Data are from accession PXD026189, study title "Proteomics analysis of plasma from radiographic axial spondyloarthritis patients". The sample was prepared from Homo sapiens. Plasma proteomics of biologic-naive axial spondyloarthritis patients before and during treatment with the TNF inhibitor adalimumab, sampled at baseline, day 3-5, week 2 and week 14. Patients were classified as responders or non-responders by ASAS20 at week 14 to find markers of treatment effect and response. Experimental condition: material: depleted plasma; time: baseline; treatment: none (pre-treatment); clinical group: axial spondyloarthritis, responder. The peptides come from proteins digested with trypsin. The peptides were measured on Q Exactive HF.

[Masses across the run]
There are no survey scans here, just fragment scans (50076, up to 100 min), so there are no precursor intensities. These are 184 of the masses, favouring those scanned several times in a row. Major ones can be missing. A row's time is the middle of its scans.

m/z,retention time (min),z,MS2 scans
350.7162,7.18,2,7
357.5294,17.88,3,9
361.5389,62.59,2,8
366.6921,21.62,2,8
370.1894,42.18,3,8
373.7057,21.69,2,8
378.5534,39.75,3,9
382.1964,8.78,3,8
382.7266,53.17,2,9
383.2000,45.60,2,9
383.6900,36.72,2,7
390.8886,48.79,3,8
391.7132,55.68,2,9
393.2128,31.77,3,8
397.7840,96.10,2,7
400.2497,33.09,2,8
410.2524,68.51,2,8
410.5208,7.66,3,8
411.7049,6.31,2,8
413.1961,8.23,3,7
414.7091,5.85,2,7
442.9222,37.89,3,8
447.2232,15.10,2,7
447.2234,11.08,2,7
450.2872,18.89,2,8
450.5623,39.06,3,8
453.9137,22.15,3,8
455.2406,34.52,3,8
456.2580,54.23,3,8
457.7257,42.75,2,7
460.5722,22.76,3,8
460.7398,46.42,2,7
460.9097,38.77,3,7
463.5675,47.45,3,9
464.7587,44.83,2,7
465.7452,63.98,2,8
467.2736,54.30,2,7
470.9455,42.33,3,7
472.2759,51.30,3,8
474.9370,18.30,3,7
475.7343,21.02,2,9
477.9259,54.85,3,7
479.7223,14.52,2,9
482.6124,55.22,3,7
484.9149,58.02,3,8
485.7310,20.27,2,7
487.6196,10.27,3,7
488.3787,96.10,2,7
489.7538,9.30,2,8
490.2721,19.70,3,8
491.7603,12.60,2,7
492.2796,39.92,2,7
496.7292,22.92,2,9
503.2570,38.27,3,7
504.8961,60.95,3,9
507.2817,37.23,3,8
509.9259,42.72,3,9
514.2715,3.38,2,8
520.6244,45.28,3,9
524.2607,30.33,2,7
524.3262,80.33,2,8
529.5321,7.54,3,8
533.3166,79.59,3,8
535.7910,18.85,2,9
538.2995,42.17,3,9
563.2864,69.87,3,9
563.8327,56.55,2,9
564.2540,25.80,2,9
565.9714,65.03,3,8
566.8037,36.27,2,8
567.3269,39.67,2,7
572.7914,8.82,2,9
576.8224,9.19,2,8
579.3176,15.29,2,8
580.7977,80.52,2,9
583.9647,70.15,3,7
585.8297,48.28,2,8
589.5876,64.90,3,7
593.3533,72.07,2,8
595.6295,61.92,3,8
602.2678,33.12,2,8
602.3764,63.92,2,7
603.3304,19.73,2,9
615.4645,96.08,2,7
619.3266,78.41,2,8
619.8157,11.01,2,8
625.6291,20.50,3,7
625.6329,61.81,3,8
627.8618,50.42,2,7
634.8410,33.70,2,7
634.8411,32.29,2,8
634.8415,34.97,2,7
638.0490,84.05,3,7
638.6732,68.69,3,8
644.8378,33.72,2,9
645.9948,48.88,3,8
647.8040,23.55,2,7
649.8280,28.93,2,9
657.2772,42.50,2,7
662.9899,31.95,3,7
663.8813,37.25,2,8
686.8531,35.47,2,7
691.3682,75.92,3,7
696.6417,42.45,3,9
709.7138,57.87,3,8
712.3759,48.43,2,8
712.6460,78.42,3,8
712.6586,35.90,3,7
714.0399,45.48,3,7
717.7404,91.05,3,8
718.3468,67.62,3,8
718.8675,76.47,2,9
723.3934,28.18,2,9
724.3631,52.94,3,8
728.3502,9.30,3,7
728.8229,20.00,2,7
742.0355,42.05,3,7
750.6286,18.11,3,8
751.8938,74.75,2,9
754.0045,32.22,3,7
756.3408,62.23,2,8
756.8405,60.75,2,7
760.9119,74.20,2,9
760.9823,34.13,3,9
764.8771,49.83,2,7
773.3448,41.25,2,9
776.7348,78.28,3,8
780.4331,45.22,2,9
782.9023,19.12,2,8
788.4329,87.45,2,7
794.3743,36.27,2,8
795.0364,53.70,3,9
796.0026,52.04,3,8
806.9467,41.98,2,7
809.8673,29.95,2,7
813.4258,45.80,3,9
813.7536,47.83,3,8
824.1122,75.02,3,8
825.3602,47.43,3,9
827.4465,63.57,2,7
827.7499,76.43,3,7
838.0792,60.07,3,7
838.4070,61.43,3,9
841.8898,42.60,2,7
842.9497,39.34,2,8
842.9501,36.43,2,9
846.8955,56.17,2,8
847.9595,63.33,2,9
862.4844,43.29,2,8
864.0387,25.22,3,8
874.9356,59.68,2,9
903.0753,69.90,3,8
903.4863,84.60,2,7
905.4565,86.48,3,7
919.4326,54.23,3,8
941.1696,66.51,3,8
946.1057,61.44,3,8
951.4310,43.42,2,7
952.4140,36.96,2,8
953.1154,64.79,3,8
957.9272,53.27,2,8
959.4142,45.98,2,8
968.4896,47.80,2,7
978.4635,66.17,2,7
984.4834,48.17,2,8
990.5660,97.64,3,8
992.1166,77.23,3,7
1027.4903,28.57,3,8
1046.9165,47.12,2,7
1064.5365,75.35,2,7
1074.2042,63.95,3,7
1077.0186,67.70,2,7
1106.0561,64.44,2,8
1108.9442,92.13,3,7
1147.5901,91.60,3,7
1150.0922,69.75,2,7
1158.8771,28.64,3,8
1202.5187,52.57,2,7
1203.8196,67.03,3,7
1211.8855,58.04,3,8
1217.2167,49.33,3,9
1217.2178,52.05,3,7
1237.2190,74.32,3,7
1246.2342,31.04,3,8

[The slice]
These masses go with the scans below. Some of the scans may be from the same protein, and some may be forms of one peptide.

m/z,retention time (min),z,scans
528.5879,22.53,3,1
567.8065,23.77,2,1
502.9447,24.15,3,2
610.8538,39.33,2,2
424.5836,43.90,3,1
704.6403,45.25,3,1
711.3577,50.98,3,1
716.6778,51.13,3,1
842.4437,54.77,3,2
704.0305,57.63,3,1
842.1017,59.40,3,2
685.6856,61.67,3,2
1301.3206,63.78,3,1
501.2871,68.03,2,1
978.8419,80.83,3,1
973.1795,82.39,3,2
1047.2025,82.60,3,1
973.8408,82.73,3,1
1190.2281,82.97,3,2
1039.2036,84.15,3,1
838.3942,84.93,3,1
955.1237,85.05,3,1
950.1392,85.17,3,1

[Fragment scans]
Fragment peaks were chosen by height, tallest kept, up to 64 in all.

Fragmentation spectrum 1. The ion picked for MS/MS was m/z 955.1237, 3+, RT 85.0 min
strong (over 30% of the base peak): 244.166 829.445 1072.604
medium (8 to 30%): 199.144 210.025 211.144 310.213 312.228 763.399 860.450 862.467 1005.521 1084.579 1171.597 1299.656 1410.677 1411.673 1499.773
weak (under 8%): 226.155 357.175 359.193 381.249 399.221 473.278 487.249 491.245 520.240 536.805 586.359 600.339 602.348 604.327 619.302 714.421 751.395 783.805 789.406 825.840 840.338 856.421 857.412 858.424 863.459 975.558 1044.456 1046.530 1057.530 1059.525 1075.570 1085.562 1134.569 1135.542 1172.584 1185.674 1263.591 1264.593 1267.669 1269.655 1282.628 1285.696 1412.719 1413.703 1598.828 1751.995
Peaks accounted for: 199.144 = b2, 211.144 = int PL, 226.155 = y2-H2O, 244.166 = y2, 310.213 = int PLV, 357.175 = int LNE, 359.193 = y3, 473.278 = int PLVY, 487.249 = y4, 520.240 = int YIQD, 536.805 = y9^2+, 586.359 = int PLVYI, 600.339 = y5, 714.421 = int PLVYIQ, 763.399 = y6, 862.467 = y7, 975.558 = y8, 1072.604 = y9, 1751.995 = y15
What it could be:
  VVSMDENFHPLNELIPLVYIQDPK with an iron(III) ion in place of three protons (+52.911 Da) (unlocalised) (90%)
From: Alpha-2-macroglobulin (A2M, P01023)

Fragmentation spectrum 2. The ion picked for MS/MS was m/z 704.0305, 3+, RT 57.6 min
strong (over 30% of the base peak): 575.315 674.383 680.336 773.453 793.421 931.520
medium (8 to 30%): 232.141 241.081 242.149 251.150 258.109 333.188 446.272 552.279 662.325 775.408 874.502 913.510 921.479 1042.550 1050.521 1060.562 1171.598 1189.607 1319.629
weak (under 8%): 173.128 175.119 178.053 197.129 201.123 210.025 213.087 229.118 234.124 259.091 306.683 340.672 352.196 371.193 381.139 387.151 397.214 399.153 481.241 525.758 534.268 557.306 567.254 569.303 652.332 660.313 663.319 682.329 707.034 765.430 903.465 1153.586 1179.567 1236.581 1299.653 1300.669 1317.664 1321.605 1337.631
Peaks accounted for: 173.128 = int TV-CO, 175.119 = y1, 201.123 = int TV, 229.118 = int VE, 232.141 = y2, 241.081 = int EE-H2O, 242.149 = int QI, 251.150 = b2, 258.109 = int QE, 259.091 = int EE, 333.188 = y3, 340.672 = b6^2+, 352.196 = b3, 371.193 = int IQE, 387.151 = int QEE, 397.214 = b7^2+, 446.272 = y4, 481.241 = b4, 534.268 = b5-H2O, 552.279 = b5, 557.306 = y5-H2O, 575.315 = y5, 660.313 = b12-H2O^2+, 662.325 = b6-H2O, 674.383 = y6, 680.336 = b6, 765.430 = a7, 773.453 = y7, 775.408 = b7-H2O, 793.421 = b7, 874.502 = y8, 903.465 = b8-H2O, 913.510 = y9-H2O, 921.479 = b8, 931.520 = y9, 1042.550 = y10-H2O, 1050.521 = b9, 1060.562 = y10, 1171.598 = y11-H2O, 1179.567 = b10, 1189.607 = y11, 1236.581 = b11, 1299.653 = y12-H2O, 1317.664 = y12, 1319.629 = b12-H2O, 1337.631 = b12
What it could be:
  LHTEAQIQEEGTVVELTGR (99%)
From: Alpha-2-macroglobulin (A2M, P01023)

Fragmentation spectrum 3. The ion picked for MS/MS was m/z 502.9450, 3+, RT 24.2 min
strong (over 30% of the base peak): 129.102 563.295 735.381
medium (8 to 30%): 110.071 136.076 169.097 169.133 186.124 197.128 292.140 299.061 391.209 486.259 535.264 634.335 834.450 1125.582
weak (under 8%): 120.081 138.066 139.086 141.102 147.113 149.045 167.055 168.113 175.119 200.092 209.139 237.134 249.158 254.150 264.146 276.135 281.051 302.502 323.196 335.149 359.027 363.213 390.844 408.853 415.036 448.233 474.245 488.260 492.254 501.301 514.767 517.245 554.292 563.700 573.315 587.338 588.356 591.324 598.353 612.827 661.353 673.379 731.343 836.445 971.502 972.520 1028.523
Peaks accounted for: 110.071 = immonium H, 168.113 = b2-H2O, 169.097 = b2-NH3, 169.133 = int PV-CO, 175.119 = y1, 186.124 = b2, 197.128 = int PV, 209.139 = int HV-CO, 237.134 = int HV, 254.150 = int VPG, 292.140 = int PGH, 335.149 = y2, 391.209 = int VPGH, 448.233 = y3, 486.259 = y8^2+, 488.260 = int PVPGH, 492.254 = int PGHVT, 514.767 = y9^2+, 535.264 = y4, 554.292 = y10-H2O^2+, 563.295 = y10^2+, 591.324 = int PGHVTV, 612.827 = y11^2+, 634.335 = y5, 661.353 = y12^2+, 673.379 = b7, 735.381 = y6, 834.450 = y7, 971.502 = y8, 1028.523 = y9, 1125.582 = y10
What it could be:
  GKPVPGHVTVSIC(cam)R (99%)
From: Alpha-2-macroglobulin (A2M, P01023)

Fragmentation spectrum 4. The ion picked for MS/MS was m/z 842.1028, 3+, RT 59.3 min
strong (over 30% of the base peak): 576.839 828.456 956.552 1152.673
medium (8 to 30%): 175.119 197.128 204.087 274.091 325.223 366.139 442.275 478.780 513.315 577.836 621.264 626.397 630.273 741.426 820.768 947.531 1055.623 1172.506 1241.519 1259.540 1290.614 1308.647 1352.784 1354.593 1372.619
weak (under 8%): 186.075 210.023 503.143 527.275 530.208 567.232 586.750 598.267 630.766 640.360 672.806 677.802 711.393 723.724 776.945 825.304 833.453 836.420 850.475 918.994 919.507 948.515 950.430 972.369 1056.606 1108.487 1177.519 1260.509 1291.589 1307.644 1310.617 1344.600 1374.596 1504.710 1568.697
Peaks accounted for: 175.119 = y1, 197.128 = int PV, 325.223 = int PVK, 442.275 = y4, 478.780 = y9^2+, 503.143 = b4, 513.315 = y5, 530.208 = b9^2+, 576.839 = y11^2+, 586.750 = b10^2+, 621.264 = b11-H2O^2+, 626.397 = y6, 630.273 = b11^2+, 677.802 = b12-H2O^2+, 741.426 = y7, 776.945 = y15^2+, 820.768 = parent-CH4SO^3+, 828.456 = y8, 836.420 = parent-NH3^3+, 947.531 = y18^2+, 956.552 = y9, 1055.623 = y10, 1152.673 = y11, 1172.506 = b10, 1241.519 = b11-H2O, 1259.540 = b11, 1352.784 = y13, 1354.593 = b12-H2O, 1372.619 = b12
What it could be:
  (pyro)-QEDM(ox)KGHFSISIPVKSDIAPVAR (99%)
From: Alpha-2-macroglobulin (A2M, P01023)

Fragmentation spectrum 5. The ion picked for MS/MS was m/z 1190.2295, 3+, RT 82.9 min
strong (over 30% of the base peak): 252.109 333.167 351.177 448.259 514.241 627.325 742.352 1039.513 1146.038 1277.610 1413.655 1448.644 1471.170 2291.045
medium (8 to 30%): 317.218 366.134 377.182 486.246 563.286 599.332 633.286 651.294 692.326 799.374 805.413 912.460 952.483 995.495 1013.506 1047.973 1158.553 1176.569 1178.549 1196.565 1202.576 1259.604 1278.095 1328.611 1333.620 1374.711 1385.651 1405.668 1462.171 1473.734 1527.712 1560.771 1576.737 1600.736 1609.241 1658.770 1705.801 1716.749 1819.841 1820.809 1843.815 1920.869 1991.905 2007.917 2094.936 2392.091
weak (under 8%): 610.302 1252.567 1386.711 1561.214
Peaks accounted for: 252.109 = b2, 317.218 = y3, 333.167 = b3-H2O, 351.177 = b3, 377.182 = int NVY, 448.259 = y4, 486.246 = a4, 514.241 = b4, 563.286 = y5, 599.332 = a5, 610.302 = b5-NH3, 627.325 = b5, 692.326 = y6, 742.352 = b6, 799.374 = b7, 805.413 = y7, 912.460 = b8, 952.483 = y8, 995.495 = b9-H2O, 1013.506 = b9, 1039.513 = y9, 1047.973 = y18^2+, 1146.038 = y20^2+, 1158.553 = b10-H2O, 1176.569 = b10, 1196.565 = y21^2+, 1202.576 = y10, 1259.604 = b11-H2O, 1277.610 = b11, 1278.095 = y22^2+, 1328.611 = y23^2+, 1333.620 = y11, 1413.655 = y25^2+, 1448.644 = y12, 1462.171 = y26-H2O^2+, 1471.170 = y26^2+, 1473.734 = b13, 1527.712 = y27^2+, 1560.771 = b14, 1576.737 = y13, 1600.736 = y28-NH3^2+, 1609.241 = y28^2+, 1658.770 = y29^2+, 1819.841 = y15, 1920.869 = y16, 2007.917 = y17, 2094.936 = y18, 2291.045 = y20, 2392.091 = y21
What it could be:
  HNVYIN(deam)GITYTPVSSTNEKDMYSFLEDMGLK isolated at M+1 (90%)
From: Alpha-2-macroglobulin (A2M, P01023)

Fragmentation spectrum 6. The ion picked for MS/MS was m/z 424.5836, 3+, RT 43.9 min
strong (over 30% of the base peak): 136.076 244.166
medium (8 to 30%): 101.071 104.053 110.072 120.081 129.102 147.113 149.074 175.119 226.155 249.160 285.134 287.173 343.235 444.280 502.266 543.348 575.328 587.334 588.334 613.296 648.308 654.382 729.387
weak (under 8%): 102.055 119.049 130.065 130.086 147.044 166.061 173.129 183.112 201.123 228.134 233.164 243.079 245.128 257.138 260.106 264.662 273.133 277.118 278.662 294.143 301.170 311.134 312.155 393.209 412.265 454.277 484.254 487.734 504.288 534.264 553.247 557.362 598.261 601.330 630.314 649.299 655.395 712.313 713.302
Peaks accounted for: 101.071 = immonium Q, 102.055 = immonium E, 120.081 = immonium F, 129.102 = y1-H2O, 130.086 = y1-NH3, 147.113 = y1, 226.155 = b2, 244.166 = y2, 301.170 = b5^2+, 343.235 = y3, 444.280 = y4, 484.254 = b4-H2O, 502.266 = b4, 543.348 = y5, 601.330 = b5, 654.382 = y6-NH3, 729.387 = b6
What it could be:
  PKFEVQVTVPK (99%)
From: Alpha-2-macroglobulin (A2M, P01023)

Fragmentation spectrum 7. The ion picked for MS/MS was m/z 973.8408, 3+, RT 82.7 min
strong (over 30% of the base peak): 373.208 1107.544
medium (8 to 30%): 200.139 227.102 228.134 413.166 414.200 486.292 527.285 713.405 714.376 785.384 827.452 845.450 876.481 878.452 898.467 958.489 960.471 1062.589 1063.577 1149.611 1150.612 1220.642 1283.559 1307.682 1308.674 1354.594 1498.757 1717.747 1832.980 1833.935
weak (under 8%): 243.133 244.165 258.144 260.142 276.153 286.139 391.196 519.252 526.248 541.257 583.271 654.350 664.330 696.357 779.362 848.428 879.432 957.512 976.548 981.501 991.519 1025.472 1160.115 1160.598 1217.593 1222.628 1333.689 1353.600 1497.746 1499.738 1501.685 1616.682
Peaks accounted for: 200.139 = int NL-CO, 227.102 = int PE, 228.134 = int NL, 243.133 = int EL, 258.144 = a3, 260.142 = int MK, 276.153 = y2, 286.139 = b3, 373.208 = y3, 391.196 = int YNL, 413.166 = int PDAE, 486.292 = y4, 526.248 = int PDAEL, 583.271 = b6-H2O, 654.350 = y12^2+, 696.357 = b7-H2O, 714.376 = b7, 827.452 = b8, 876.481 = y7, 958.489 = b9, 1062.589 = y9, 1149.611 = y10, 1150.612 = y21-H2O^2+, 1220.642 = y11, 1307.682 = y12, 1308.674 = y24-NH3^2+, 1498.757 = b14
What it could be:
  AVDQ(deam)SVLLMKPDAELSASSVYNLLPEK isolated at M+1 (85%)
From: Alpha-2-macroglobulin (A2M, P01023)

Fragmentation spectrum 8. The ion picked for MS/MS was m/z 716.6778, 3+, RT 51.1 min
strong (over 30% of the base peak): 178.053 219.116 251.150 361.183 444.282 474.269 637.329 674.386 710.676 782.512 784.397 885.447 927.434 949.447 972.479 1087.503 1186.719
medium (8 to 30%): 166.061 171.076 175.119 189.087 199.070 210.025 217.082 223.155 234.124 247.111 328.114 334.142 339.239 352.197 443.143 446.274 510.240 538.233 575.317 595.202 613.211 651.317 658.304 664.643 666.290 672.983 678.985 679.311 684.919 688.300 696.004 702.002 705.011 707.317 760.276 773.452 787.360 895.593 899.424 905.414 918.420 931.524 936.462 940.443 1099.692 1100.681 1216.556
Peaks accounted for: 175.119 = y1, 223.155 = a2, 251.150 = b2, 352.197 = b3, 446.274 = y4, 575.317 = y5, 674.386 = y6, 678.985 = y18^3+, 688.300 = b12^2+, 710.676 = parent-H2O^3+, 773.452 = y7, 787.360 = b14^2+, 899.424 = b16-H2O^2+, 931.524 = y9, 940.443 = y17-H2O^2+, 949.447 = y17^2+
What it could be:
  LHTEAQIQEEGTVVELTGR + a calcium ion in place of two protons (+37.947 Da) (site open) (40%)
From: Alpha-2-macroglobulin (A2M, P01023), if the peptide is right

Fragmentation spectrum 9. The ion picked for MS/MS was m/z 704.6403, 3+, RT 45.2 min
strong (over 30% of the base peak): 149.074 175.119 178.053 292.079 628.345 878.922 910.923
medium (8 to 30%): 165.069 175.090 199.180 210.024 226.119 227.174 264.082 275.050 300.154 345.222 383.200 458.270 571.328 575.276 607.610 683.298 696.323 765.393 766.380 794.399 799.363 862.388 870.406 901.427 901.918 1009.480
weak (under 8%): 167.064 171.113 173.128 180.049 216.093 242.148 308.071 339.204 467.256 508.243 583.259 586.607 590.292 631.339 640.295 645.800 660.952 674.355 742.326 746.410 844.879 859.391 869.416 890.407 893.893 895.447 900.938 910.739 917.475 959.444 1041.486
Peaks accounted for: 175.119 = y1, 264.082 = a2, 292.079 = b2, 300.154 = int EGL, 339.204 = int PQL, 345.222 = y3, 383.200 = y7^2+, 571.328 = y5, 628.345 = y6, 765.393 = y7, 862.388 = y14^2+, 878.922 = y15-CH4SO^2+, 901.918 = y15-H2O^2+, 910.923 = y15^2+
What it could be:
  MC(cam)PQLQQYEM(ox)HGPEGLR + a sodium ion in place of a proton (+21.982 Da) (site open) (40%)
From: Alpha-2-macroglobulin (A2M, P01023), if the peptide is right

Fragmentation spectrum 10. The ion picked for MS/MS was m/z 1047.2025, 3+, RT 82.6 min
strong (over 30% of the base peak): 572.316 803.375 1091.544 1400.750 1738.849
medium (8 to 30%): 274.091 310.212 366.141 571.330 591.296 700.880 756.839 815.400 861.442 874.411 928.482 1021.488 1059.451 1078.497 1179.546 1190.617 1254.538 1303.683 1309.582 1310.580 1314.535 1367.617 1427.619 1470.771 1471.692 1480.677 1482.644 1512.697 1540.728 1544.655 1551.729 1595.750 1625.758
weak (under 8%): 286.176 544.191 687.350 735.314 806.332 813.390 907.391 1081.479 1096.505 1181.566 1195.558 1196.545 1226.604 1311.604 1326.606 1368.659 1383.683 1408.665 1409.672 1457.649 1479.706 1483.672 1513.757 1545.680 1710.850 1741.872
Peaks accounted for: 286.176 = b3, 310.212 = int PLV, 572.316 = y5, 687.350 = y6, 700.880 = y12^2+, 756.839 = b13^2+, 813.390 = b14^2+, 815.400 = y7, 928.482 = y8, 1059.451 = b9, 1091.544 = y9, 1190.617 = y10, 1303.683 = y11, 1400.750 = y12, 1512.697 = b13, 1625.758 = b14, 1710.850 = a15, 1738.849 = b15
What it could be:
  VVSMDENFHPLNELIPLVYIQDPKGN(deam)R isolated at M+1 (90%)
From: Alpha-2-macroglobulin (A2M, P01023)

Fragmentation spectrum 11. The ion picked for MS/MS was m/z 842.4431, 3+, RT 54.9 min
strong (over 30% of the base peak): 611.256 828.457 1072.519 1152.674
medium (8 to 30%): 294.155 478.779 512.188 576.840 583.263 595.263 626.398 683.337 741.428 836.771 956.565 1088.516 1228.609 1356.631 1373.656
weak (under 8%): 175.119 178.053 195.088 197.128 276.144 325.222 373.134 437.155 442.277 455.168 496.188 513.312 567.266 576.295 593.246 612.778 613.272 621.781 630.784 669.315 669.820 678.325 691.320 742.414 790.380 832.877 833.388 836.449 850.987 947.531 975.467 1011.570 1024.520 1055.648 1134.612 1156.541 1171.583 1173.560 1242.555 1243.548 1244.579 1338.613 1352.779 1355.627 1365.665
Relative to scan 4, the neutral mass is about 1.02 Da heavier. The peaks in common include scan 4's y6, y7, y8, y9^2+, y11, y11^2+, y13 and y18^2+. Shifted by that mass, divided by the ion's charge: that scan's b11^2+ to 630.784, b12 to 1373.656.
Peaks accounted for: 175.119 = y1, 195.088 = int GH, 197.128 = int PV, 325.222 = int PVK, 373.134 = b3, 442.277 = y4, 478.779 = y9^2+, 513.312 = y5, 576.840 = y11^2+, 621.781 = b11-H2O^2+, 626.398 = y6, 630.784 = b11^2+, 678.325 = b12-H2O^2+, 741.428 = y7, 828.457 = y8, 836.449 = parent-H2O^3+, 836.771 = parent-NH3^3+, 947.531 = y18^2+, 1011.570 = y19^2+, 1134.612 = y21^2+, 1152.674 = y11, 1242.555 = b11-H2O, 1243.548 = b11-NH3, 1352.779 = y13, 1355.627 = b12-H2O, 1356.631 = b12-NH3, 1373.656 = b12
What it could be:
  QEDMKGHFSISIPVKSDIAPVAR (99%)
From: Alpha-2-macroglobulin (A2M, P01023)

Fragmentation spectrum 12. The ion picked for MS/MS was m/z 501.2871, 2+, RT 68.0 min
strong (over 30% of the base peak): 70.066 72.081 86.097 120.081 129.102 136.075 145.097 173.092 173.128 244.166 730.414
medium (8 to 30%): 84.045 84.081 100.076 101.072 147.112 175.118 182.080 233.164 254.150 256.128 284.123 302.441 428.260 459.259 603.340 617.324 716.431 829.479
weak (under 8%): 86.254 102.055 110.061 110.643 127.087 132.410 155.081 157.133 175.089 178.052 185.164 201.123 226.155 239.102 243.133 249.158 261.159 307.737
Peaks accounted for: 70.066 = immonium P, 72.081 = immonium V, 84.081 = immonium K-NH3, 86.097 = immonium L/I, 129.102 = y1-H2O, 136.075 = immonium Y, 145.097 = a2, 147.112 = y1, 155.081 = b2-H2O, 173.092 = b2, 173.128 = int TV-CO, 201.123 = int TV, 226.155 = y2-H2O, 244.166 = y2, 254.150 = b3-H2O, 617.324 = y5, 730.414 = y6, 829.479 = y7
What it could be:
  ATVLN(-nh3)YLPK (70%)
From: Alpha-2-macroglobulin (A2M, P01023) (or a close relative), if the peptide is right

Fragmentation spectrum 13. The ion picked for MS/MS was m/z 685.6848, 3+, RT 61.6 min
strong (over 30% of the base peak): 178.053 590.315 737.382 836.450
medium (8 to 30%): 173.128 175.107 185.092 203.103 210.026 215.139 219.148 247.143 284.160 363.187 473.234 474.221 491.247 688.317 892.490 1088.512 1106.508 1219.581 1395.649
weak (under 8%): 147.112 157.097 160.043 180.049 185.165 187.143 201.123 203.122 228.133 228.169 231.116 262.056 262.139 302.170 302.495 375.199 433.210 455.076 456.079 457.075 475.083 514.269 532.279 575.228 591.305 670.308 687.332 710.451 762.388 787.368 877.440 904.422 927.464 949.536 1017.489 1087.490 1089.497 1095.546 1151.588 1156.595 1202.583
Peaks accounted for: 147.112 = y1, 173.128 = int TV-CO, 175.107 = a2, 185.092 = b2-H2O, 201.123 = int TV, 203.103 = b2, 203.122 = int VM-CO, 219.148 = int VF-CO, 228.133 = int VQ, 228.169 = int VK, 231.116 = int VM, 247.143 = int VF, 262.139 = y2, 284.160 = b3-H2O, 302.170 = b3, 363.187 = y3, 375.199 = int FVQ, 433.210 = b4, 473.234 = y4-H2O, 474.221 = y4-NH3, 491.247 = y4, 514.269 = b5-H2O, 532.279 = b5, 590.315 = y5, 737.382 = y6, 762.388 = y13^2+, 836.450 = y7, 877.440 = y15^2+, 949.536 = y8, 1106.508 = b10, 1151.588 = y10, 1219.581 = b11, 1395.649 = y12
What it could be:
  TTVMVKN(deam)EDSLVFVQTDK (95%)
From: Alpha-2-macroglobulin (A2M, P01023)

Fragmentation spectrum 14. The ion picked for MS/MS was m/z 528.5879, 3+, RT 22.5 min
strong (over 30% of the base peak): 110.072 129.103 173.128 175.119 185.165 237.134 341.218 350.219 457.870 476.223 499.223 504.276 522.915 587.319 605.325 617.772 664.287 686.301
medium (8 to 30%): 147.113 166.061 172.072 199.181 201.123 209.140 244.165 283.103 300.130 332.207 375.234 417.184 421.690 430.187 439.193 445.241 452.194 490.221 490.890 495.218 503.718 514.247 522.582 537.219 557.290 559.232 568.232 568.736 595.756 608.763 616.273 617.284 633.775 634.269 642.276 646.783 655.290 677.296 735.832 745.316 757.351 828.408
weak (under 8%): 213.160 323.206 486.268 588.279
Peaks accounted for: 110.072 = immonium H, 173.128 = int TV-CO, 175.119 = y1, 185.165 = a2, 201.123 = int TV, 209.140 = int VH-CO, 213.160 = b2, 237.134 = int VH, 332.207 = b3-H2O, 350.219 = b3, 375.234 = y3, 421.690 = b7^2+, 457.870 = y11^3+, 486.268 = y4-H2O, 490.221 = b8^2+, 490.890 = y12^3+, 503.718 = y8^2+, 504.276 = y4, 522.582 = parent-H2O^3+, 522.915 = parent-NH3^3+, 559.232 = y9-H2O^2+, 568.232 = y9^2+, 568.736 = y9^2+ isotope, 587.319 = y5-H2O, 605.325 = y5, 608.763 = y10-H2O^2+, 617.772 = y10^2+, 646.783 = b11-H2O^2+, 677.296 = y11-H2O^2+, 686.301 = y11^2+, 735.832 = y12^2+, 745.316 = b6
What it could be:
  LVHVEEPHTETVR and a calcium ion in place of two protons (+37.947 Da), position not fixed by the fragments (90%)
From: Alpha-2-macroglobulin (A2M, P01023)

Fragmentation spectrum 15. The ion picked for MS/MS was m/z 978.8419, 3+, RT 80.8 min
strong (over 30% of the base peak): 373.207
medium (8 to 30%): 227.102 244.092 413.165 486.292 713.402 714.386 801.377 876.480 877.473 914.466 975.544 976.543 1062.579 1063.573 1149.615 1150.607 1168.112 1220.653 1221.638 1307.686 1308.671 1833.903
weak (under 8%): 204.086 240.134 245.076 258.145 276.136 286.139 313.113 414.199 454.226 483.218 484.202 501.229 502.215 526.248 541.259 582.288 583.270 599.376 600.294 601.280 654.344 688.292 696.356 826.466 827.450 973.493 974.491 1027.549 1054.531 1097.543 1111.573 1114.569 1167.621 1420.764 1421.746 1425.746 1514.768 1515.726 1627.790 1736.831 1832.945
Peaks accounted for: 227.102 = int PE, 244.092 = int DQ, 258.145 = a3, 276.136 = int M(ox)K, 286.139 = b3, 373.207 = y3, 413.165 = int PDAE, 414.199 = b4, 483.218 = b5-H2O, 484.202 = b5-NH3, 486.292 = y4, 501.229 = b5, 526.248 = int PDAEL, 582.288 = b6-H2O, 583.270 = b6-NH3, 599.376 = y5, 600.294 = b6, 654.344 = y12^2+, 696.356 = b7-NH3, 826.466 = b8, 876.480 = y7, 973.493 = b9, 974.491 = b9 isotope, 975.544 = y8, 976.543 = y8 isotope, 1054.531 = y19^2+, 1062.579 = y9, 1149.615 = y10, 1167.621 = y21^2+, 1220.653 = y11, 1307.686 = y12, 1420.764 = y13
What it could be:
  AVDQSVLLM(ox)KPDAELSASSVYNLLPEK isolated at M+1 (60%)
From: Alpha-2-macroglobulin (A2M, P01023), if the peptide is right

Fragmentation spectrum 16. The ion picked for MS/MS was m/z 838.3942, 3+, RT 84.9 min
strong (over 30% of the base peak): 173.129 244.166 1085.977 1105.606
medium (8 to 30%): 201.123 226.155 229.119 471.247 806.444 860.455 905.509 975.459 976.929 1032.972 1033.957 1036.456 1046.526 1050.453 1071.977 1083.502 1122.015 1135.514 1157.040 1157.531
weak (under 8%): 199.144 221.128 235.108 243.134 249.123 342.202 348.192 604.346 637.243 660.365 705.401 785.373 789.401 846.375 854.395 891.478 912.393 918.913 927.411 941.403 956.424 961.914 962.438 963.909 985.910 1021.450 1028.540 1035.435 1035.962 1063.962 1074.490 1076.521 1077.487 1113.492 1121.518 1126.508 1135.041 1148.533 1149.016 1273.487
Peaks accounted for: 173.129 = a2, 201.123 = b2, 221.128 = int FT-CO, 226.155 = y2-H2O, 229.119 = int DL, 243.134 = int LE, 244.166 = y2, 249.123 = int FT, 348.192 = b3, 854.395 = y15^2+, 891.478 = y8, 918.913 = y16^2+, 941.403 = b16^2+, 975.459 = y17^2+, 976.929 = b17^2+, 1028.540 = y9, 1032.972 = y18^2+, 1050.453 = b18^2+, 1074.490 = y19-H2O^2+, 1083.502 = y19^2+, 1085.977 = b19^2+, 1126.508 = b20-H2O^2+, 1135.514 = b20^2+, 1148.533 = y20-NH3^2+, 1157.040 = y20^2+, 1273.487 = b11
What it could be:
  SLFTDLEAENDVLHC(cam)VAFAVPK, carrying a calcium ion in place of two protons (+37.947 Da) at an undetermined site (90%)
From: Alpha-2-macroglobulin (A2M, P01023)

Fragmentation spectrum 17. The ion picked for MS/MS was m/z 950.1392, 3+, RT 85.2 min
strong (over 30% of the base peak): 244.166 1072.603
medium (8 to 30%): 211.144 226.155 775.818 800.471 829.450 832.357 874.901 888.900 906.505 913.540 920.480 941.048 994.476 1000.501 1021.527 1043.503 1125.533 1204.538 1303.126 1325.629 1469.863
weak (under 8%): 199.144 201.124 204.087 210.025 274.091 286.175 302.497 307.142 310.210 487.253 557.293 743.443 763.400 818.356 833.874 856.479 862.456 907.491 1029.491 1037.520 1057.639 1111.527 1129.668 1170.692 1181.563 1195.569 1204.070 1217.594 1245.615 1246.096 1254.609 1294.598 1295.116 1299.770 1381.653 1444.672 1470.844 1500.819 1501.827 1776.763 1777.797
Peaks accounted for: 199.144 = b2, 211.144 = int PL, 226.155 = y2-H2O, 244.166 = y2, 286.175 = b3, 310.210 = int PLV, 487.253 = y4, 763.400 = y6, 775.818 = b13^2+, 832.357 = b14^2+, 862.456 = y7, 888.900 = b15^2+, 1043.503 = b18^2+, 1072.603 = y9, 1181.563 = b20^2+, 1245.615 = b21^2+, 1294.598 = b22-NH3^2+, 1303.126 = b22^2+, 1325.629 = y22^2+
What it could be:
  VVSMDENFHPLNELIPLVYIQDPK with a potassium ion in place of a proton (+37.956 Da); the site is not settled (40%)
From: Alpha-2-macroglobulin (A2M, P01023), if the peptide is right

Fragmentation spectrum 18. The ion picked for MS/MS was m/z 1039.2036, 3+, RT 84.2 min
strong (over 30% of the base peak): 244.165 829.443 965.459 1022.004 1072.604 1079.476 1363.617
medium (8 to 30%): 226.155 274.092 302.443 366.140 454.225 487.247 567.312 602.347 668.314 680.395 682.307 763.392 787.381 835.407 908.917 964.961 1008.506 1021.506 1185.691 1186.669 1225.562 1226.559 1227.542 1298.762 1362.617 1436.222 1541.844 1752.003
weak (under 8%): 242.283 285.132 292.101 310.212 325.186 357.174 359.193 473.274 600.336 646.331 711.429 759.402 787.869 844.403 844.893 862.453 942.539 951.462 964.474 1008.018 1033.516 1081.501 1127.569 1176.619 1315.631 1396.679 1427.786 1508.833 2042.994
Peaks accounted for: 226.155 = y2-H2O, 244.165 = y2, 285.132 = int FH, 310.212 = int PLV, 325.186 = int PLN, 357.174 = int LNE, 359.193 = y3, 473.274 = int PLVY, 487.247 = y4, 567.312 = int PLNEL, 600.336 = y5, 680.395 = int PLNELI, 682.307 = b11^2+, 763.392 = y6, 787.381 = b13^2+, 835.407 = b7, 844.403 = b14^2+, 862.453 = y7, 908.917 = b15^2+, 964.474 = b8, 965.459 = b16^2+, 1022.004 = b17^2+, 1072.604 = y9, 1079.476 = b9, 1176.619 = b20^2+, 1185.691 = y10, 1226.559 = b10, 1298.762 = y11, 1363.617 = b11, 1436.222 = b24^2+, 1541.844 = y13, 1752.003 = y15, 2042.994 = b17
What it could be:
  FRVVSMDEN(deam)FHPLNELIPLVYIQDPK isolated at M+1 (90%)
From: Alpha-2-macroglobulin (A2M, P01023)

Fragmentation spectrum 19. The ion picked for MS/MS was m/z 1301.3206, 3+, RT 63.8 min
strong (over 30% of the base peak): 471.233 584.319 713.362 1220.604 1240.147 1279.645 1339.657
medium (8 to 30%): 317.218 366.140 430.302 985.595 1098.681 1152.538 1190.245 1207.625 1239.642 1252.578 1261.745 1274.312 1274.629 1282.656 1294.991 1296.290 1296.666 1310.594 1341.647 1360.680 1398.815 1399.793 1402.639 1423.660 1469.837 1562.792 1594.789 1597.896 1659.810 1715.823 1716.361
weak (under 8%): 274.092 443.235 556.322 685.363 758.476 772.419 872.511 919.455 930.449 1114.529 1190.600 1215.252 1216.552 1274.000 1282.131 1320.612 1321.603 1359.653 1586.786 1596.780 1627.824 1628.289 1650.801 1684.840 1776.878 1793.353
Peaks accounted for: 317.218 = y3, 430.302 = y4, 443.235 = a4, 471.233 = b4, 556.322 = a5, 584.319 = b5, 685.363 = a6, 713.362 = b6, 758.476 = y8, 872.511 = y9, 985.595 = y10, 1098.681 = y11, 1152.538 = b20^2+, 1216.552 = b21^2+, 1239.642 = y23^2+, 1240.147 = y23^2+ isotope, 1261.745 = y12, 1279.645 = parent-CH4SO^3+, 1294.991 = parent-H2O^3+, 1310.594 = b11, 1320.612 = b23^2+, 1360.680 = y25^2+, 1398.815 = y13, 1423.660 = b12, 1469.837 = y14, 1562.792 = y29-CH4SO^2+, 1594.789 = y29^2+, 1597.896 = y15, 1650.801 = y30-NH3^2+
What it could be:
  SFVHLEPM(ox)SHELPC(cam)GHTQTVQAHYILNGGTLLGLK isolated at M+1 (70%)
  SFVHLEPM(ox)SHELPC(cam)GHTQ(deam)TVQAHYILNGGTLLGLK (15%)
The extra dalton could be deamidation or an isotope peak.
From: Alpha-2-macroglobulin (A2M, P01023)

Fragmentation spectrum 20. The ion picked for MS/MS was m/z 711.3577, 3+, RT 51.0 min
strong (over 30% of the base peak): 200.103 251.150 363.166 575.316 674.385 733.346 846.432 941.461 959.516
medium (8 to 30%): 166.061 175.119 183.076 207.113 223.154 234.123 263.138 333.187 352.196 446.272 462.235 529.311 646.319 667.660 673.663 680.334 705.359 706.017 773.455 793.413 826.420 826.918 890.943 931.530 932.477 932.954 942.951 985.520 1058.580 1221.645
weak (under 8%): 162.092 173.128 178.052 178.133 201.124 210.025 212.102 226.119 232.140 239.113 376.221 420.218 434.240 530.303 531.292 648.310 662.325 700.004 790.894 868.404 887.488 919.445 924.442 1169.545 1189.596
Compared with scan 2, the neutral mass is about 21.98 Da heavier. Recurring here: that scan's y1, y2, y3, y4, y5, y6, y7 and y9.
Peaks accounted for: 173.128 = int TV-CO, 175.119 = y1, 200.103 = int AQ, 201.124 = int TV, 223.154 = a2, 232.140 = y2, 239.113 = int HT, 251.150 = b2, 333.187 = y3, 352.196 = b3, 446.272 = y4, 575.316 = y5, 662.325 = b6-H2O, 673.663 = y18^3+, 674.385 = y6, 680.334 = b6, 705.359 = parent-H2O^3+, 773.455 = y7, 790.894 = y14^2+, 793.413 = b7, 826.420 = y15^2+, 826.918 = y15^2+ isotope, 890.943 = y16^2+, 931.530 = y9, 932.954 = y17-NH3^2+, 941.461 = y17^2+
What it could be:
  LHTEAQIQEEGTVVELTGR with a sodium ion in place of a proton (+21.982 Da); the site is not settled (90%)
From: Alpha-2-macroglobulin (A2M, P01023)

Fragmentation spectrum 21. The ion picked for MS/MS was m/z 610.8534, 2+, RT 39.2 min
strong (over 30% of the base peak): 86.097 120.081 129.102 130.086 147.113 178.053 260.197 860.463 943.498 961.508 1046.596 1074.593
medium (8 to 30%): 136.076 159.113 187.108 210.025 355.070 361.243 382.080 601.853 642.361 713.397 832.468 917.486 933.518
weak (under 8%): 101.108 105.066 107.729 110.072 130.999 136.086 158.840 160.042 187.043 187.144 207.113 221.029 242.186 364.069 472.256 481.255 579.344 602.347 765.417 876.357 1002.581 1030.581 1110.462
Peaks accounted for: 86.097 = immonium L/I, 101.108 = immonium K, 120.081 = immonium F, 129.102 = y1-H2O, 130.086 = y1-NH3, 147.113 = y1, 159.113 = a2, 187.108 = b2, 242.186 = y2-H2O, 260.197 = y2, 361.243 = y3, 472.256 = b9-H2O^2+, 481.255 = b9^2+, 579.344 = y5, 601.853 = parent-H2O^2+, 602.347 = parent-NH3^2+, 642.361 = b6, 713.397 = b7, 765.417 = y7, 832.468 = a8, 860.463 = b8, 933.518 = a9, 943.498 = b9-H2O, 961.508 = b9, 1046.596 = a10, 1074.593 = b10
What it could be:
  SVIRGEAFTLK (99%)
From: Alpha-2-macroglobulin (A2M, P01023)

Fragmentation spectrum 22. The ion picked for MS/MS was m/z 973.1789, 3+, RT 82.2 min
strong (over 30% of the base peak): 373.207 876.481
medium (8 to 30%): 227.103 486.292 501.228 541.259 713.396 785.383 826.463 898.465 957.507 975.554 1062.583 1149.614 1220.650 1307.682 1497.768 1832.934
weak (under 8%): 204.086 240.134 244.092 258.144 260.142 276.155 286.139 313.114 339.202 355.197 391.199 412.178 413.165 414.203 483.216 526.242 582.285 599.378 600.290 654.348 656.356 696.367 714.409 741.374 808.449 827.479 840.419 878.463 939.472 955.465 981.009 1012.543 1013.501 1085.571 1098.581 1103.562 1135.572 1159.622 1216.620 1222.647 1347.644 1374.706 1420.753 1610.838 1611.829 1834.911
Peaks accounted for: 227.103 = int PE, 244.092 = int DQ, 258.144 = a3, 260.142 = int MK, 276.155 = y2, 286.139 = b3, 355.197 = y3-H2O, 373.207 = y3, 391.199 = int YNL, 413.165 = int PDAE, 414.203 = b4, 483.216 = b5-H2O, 486.292 = y4, 501.228 = b5, 582.285 = b6-H2O, 599.378 = y5, 600.290 = b6, 654.348 = y12^2+, 696.367 = b7-NH3, 713.396 = b7, 808.449 = b8-H2O, 826.463 = b8, 876.481 = y7, 957.507 = b9, 975.554 = y8, 981.009 = y18^2+, 1062.583 = y9, 1149.614 = y10, 1159.622 = y21^2+, 1216.620 = b23^2+, 1220.650 = y11, 1307.682 = y12, 1420.753 = y13, 1497.768 = b14, 1610.838 = b15, 1611.829 = b15 isotope, 1832.934 = y17
What it could be:
  AVDQSVLLMKPDAELSASSVYNLLPEK (99%)
From: Alpha-2-macroglobulin (A2M, P01023)

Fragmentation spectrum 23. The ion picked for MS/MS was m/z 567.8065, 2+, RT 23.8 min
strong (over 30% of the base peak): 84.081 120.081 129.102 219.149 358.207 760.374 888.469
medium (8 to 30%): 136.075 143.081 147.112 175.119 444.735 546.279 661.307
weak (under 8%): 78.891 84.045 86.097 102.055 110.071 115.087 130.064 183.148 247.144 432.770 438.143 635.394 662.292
Peaks accounted for: 84.081 = immonium K-NH3, 110.071 = immonium H, 120.081 = immonium F, 175.119 = y1, 219.149 = a2, 247.144 = b2, 358.207 = b3-NH3, 444.735 = y7^2+, 546.279 = y4, 661.307 = y5, 760.374 = y6, 888.469 = y7
What it could be:
  FVKVDSHFR (99%)
From: Alpha-2-macroglobulin (A2M, P01023) (or a close relative)

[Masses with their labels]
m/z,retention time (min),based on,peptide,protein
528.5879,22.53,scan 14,LVHVEEPHTETVR with a calcium ion in place of two protons (+37.947 Da) (unlocalised),A2M
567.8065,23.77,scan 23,FVKVDSHFR,A2M (or a close relative)
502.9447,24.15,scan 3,GKPVPGHVTVSIC(cam)R,A2M
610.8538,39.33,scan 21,SVIRGEAFTLK,A2M
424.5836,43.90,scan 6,PKFEVQVTVPK,A2M
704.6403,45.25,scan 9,"MC(cam)PQLQQYEM(ox)HGPEGLR and a sodium ion in place of a proton (+21.982 Da), position not fixed by the fragments (only a guess)","A2M, if the peptide is right"
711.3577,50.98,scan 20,"LHTEAQIQEEGTVVELTGR and a sodium ion in place of a proton (+21.982 Da), position not fixed by the fragments",A2M
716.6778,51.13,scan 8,LHTEAQIQEEGTVVELTGR with a calcium ion in place of two protons (+37.947 Da); the site is not settled (only a guess),"A2M, if the peptide is right"
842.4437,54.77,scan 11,QEDMKGHFSISIPVKSDIAPVAR,A2M
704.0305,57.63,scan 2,LHTEAQIQEEGTVVELTGR,A2M
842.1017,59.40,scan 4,(pyro)-QEDM(ox)KGHFSISIPVKSDIAPVAR,A2M
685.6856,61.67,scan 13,TTVMVKN(deam)EDSLVFVQTDK,A2M
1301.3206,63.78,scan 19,SFVHLEPM(ox)SHELPC(cam)GHTQTVQAHYILNGGTLLGLK isolated at M+1 (uncertain),A2M
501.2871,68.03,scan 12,ATVLN(-nh3)YLPK (uncertain),"A2M (or a close relative), if the peptide is right"
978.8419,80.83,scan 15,AVDQSVLLM(ox)KPDAELSASSVYNLLPEK isolated at M+1 (uncertain),"A2M, if the peptide is right"
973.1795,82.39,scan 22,AVDQSVLLMKPDAELSASSVYNLLPEK,A2M
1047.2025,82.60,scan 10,VVSMDENFHPLNELIPLVYIQDPKGN(deam)R isolated at M+1,A2M
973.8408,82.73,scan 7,AVDQ(deam)SVLLMKPDAELSASSVYNLLPEK isolated at M+1,A2M
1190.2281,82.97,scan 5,HNVYIN(deam)GITYTPVSSTNEKDMYSFLEDMGLK isolated at M+1,A2M
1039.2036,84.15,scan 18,FRVVSMDEN(deam)FHPLNELIPLVYIQDPK isolated at M+1,A2M
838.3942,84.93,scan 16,"SLFTDLEAENDVLHC(cam)VAFAVPK plus a calcium ion in place of two protons (+37.947 Da), site not determined",A2M
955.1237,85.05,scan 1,VVSMDENFHPLNELIPLVYIQDPK with an iron(III) ion in place of three protons (+52.911 Da); the site is not settled,A2M
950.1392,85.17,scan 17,VVSMDENFHPLNELIPLVYIQDPK with a potassium ion in place of a proton (+37.956 Da) (unlocalised) (only a guess),"A2M, if the peptide is right"

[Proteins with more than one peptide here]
- Scans 1, 2, 3, 4, 5, 6, 7, 10, 11, 13, 14, 16, 18, 19, 20, 21, 22 and 23: 15 peptides of Alpha-2-macroglobulin (A2M, P01023). These scans cover residues 72-93, 118-135, 146-174, 227-237, 257-270, 320-338, 352-360, 457-491, 517-539, 599-625, 646-676, 720-732 and 801-811 of its 1474 residues. 1 of the peptides could also come from a close relative. Scans 8, 9, 12, 15 and 17 may belong here too.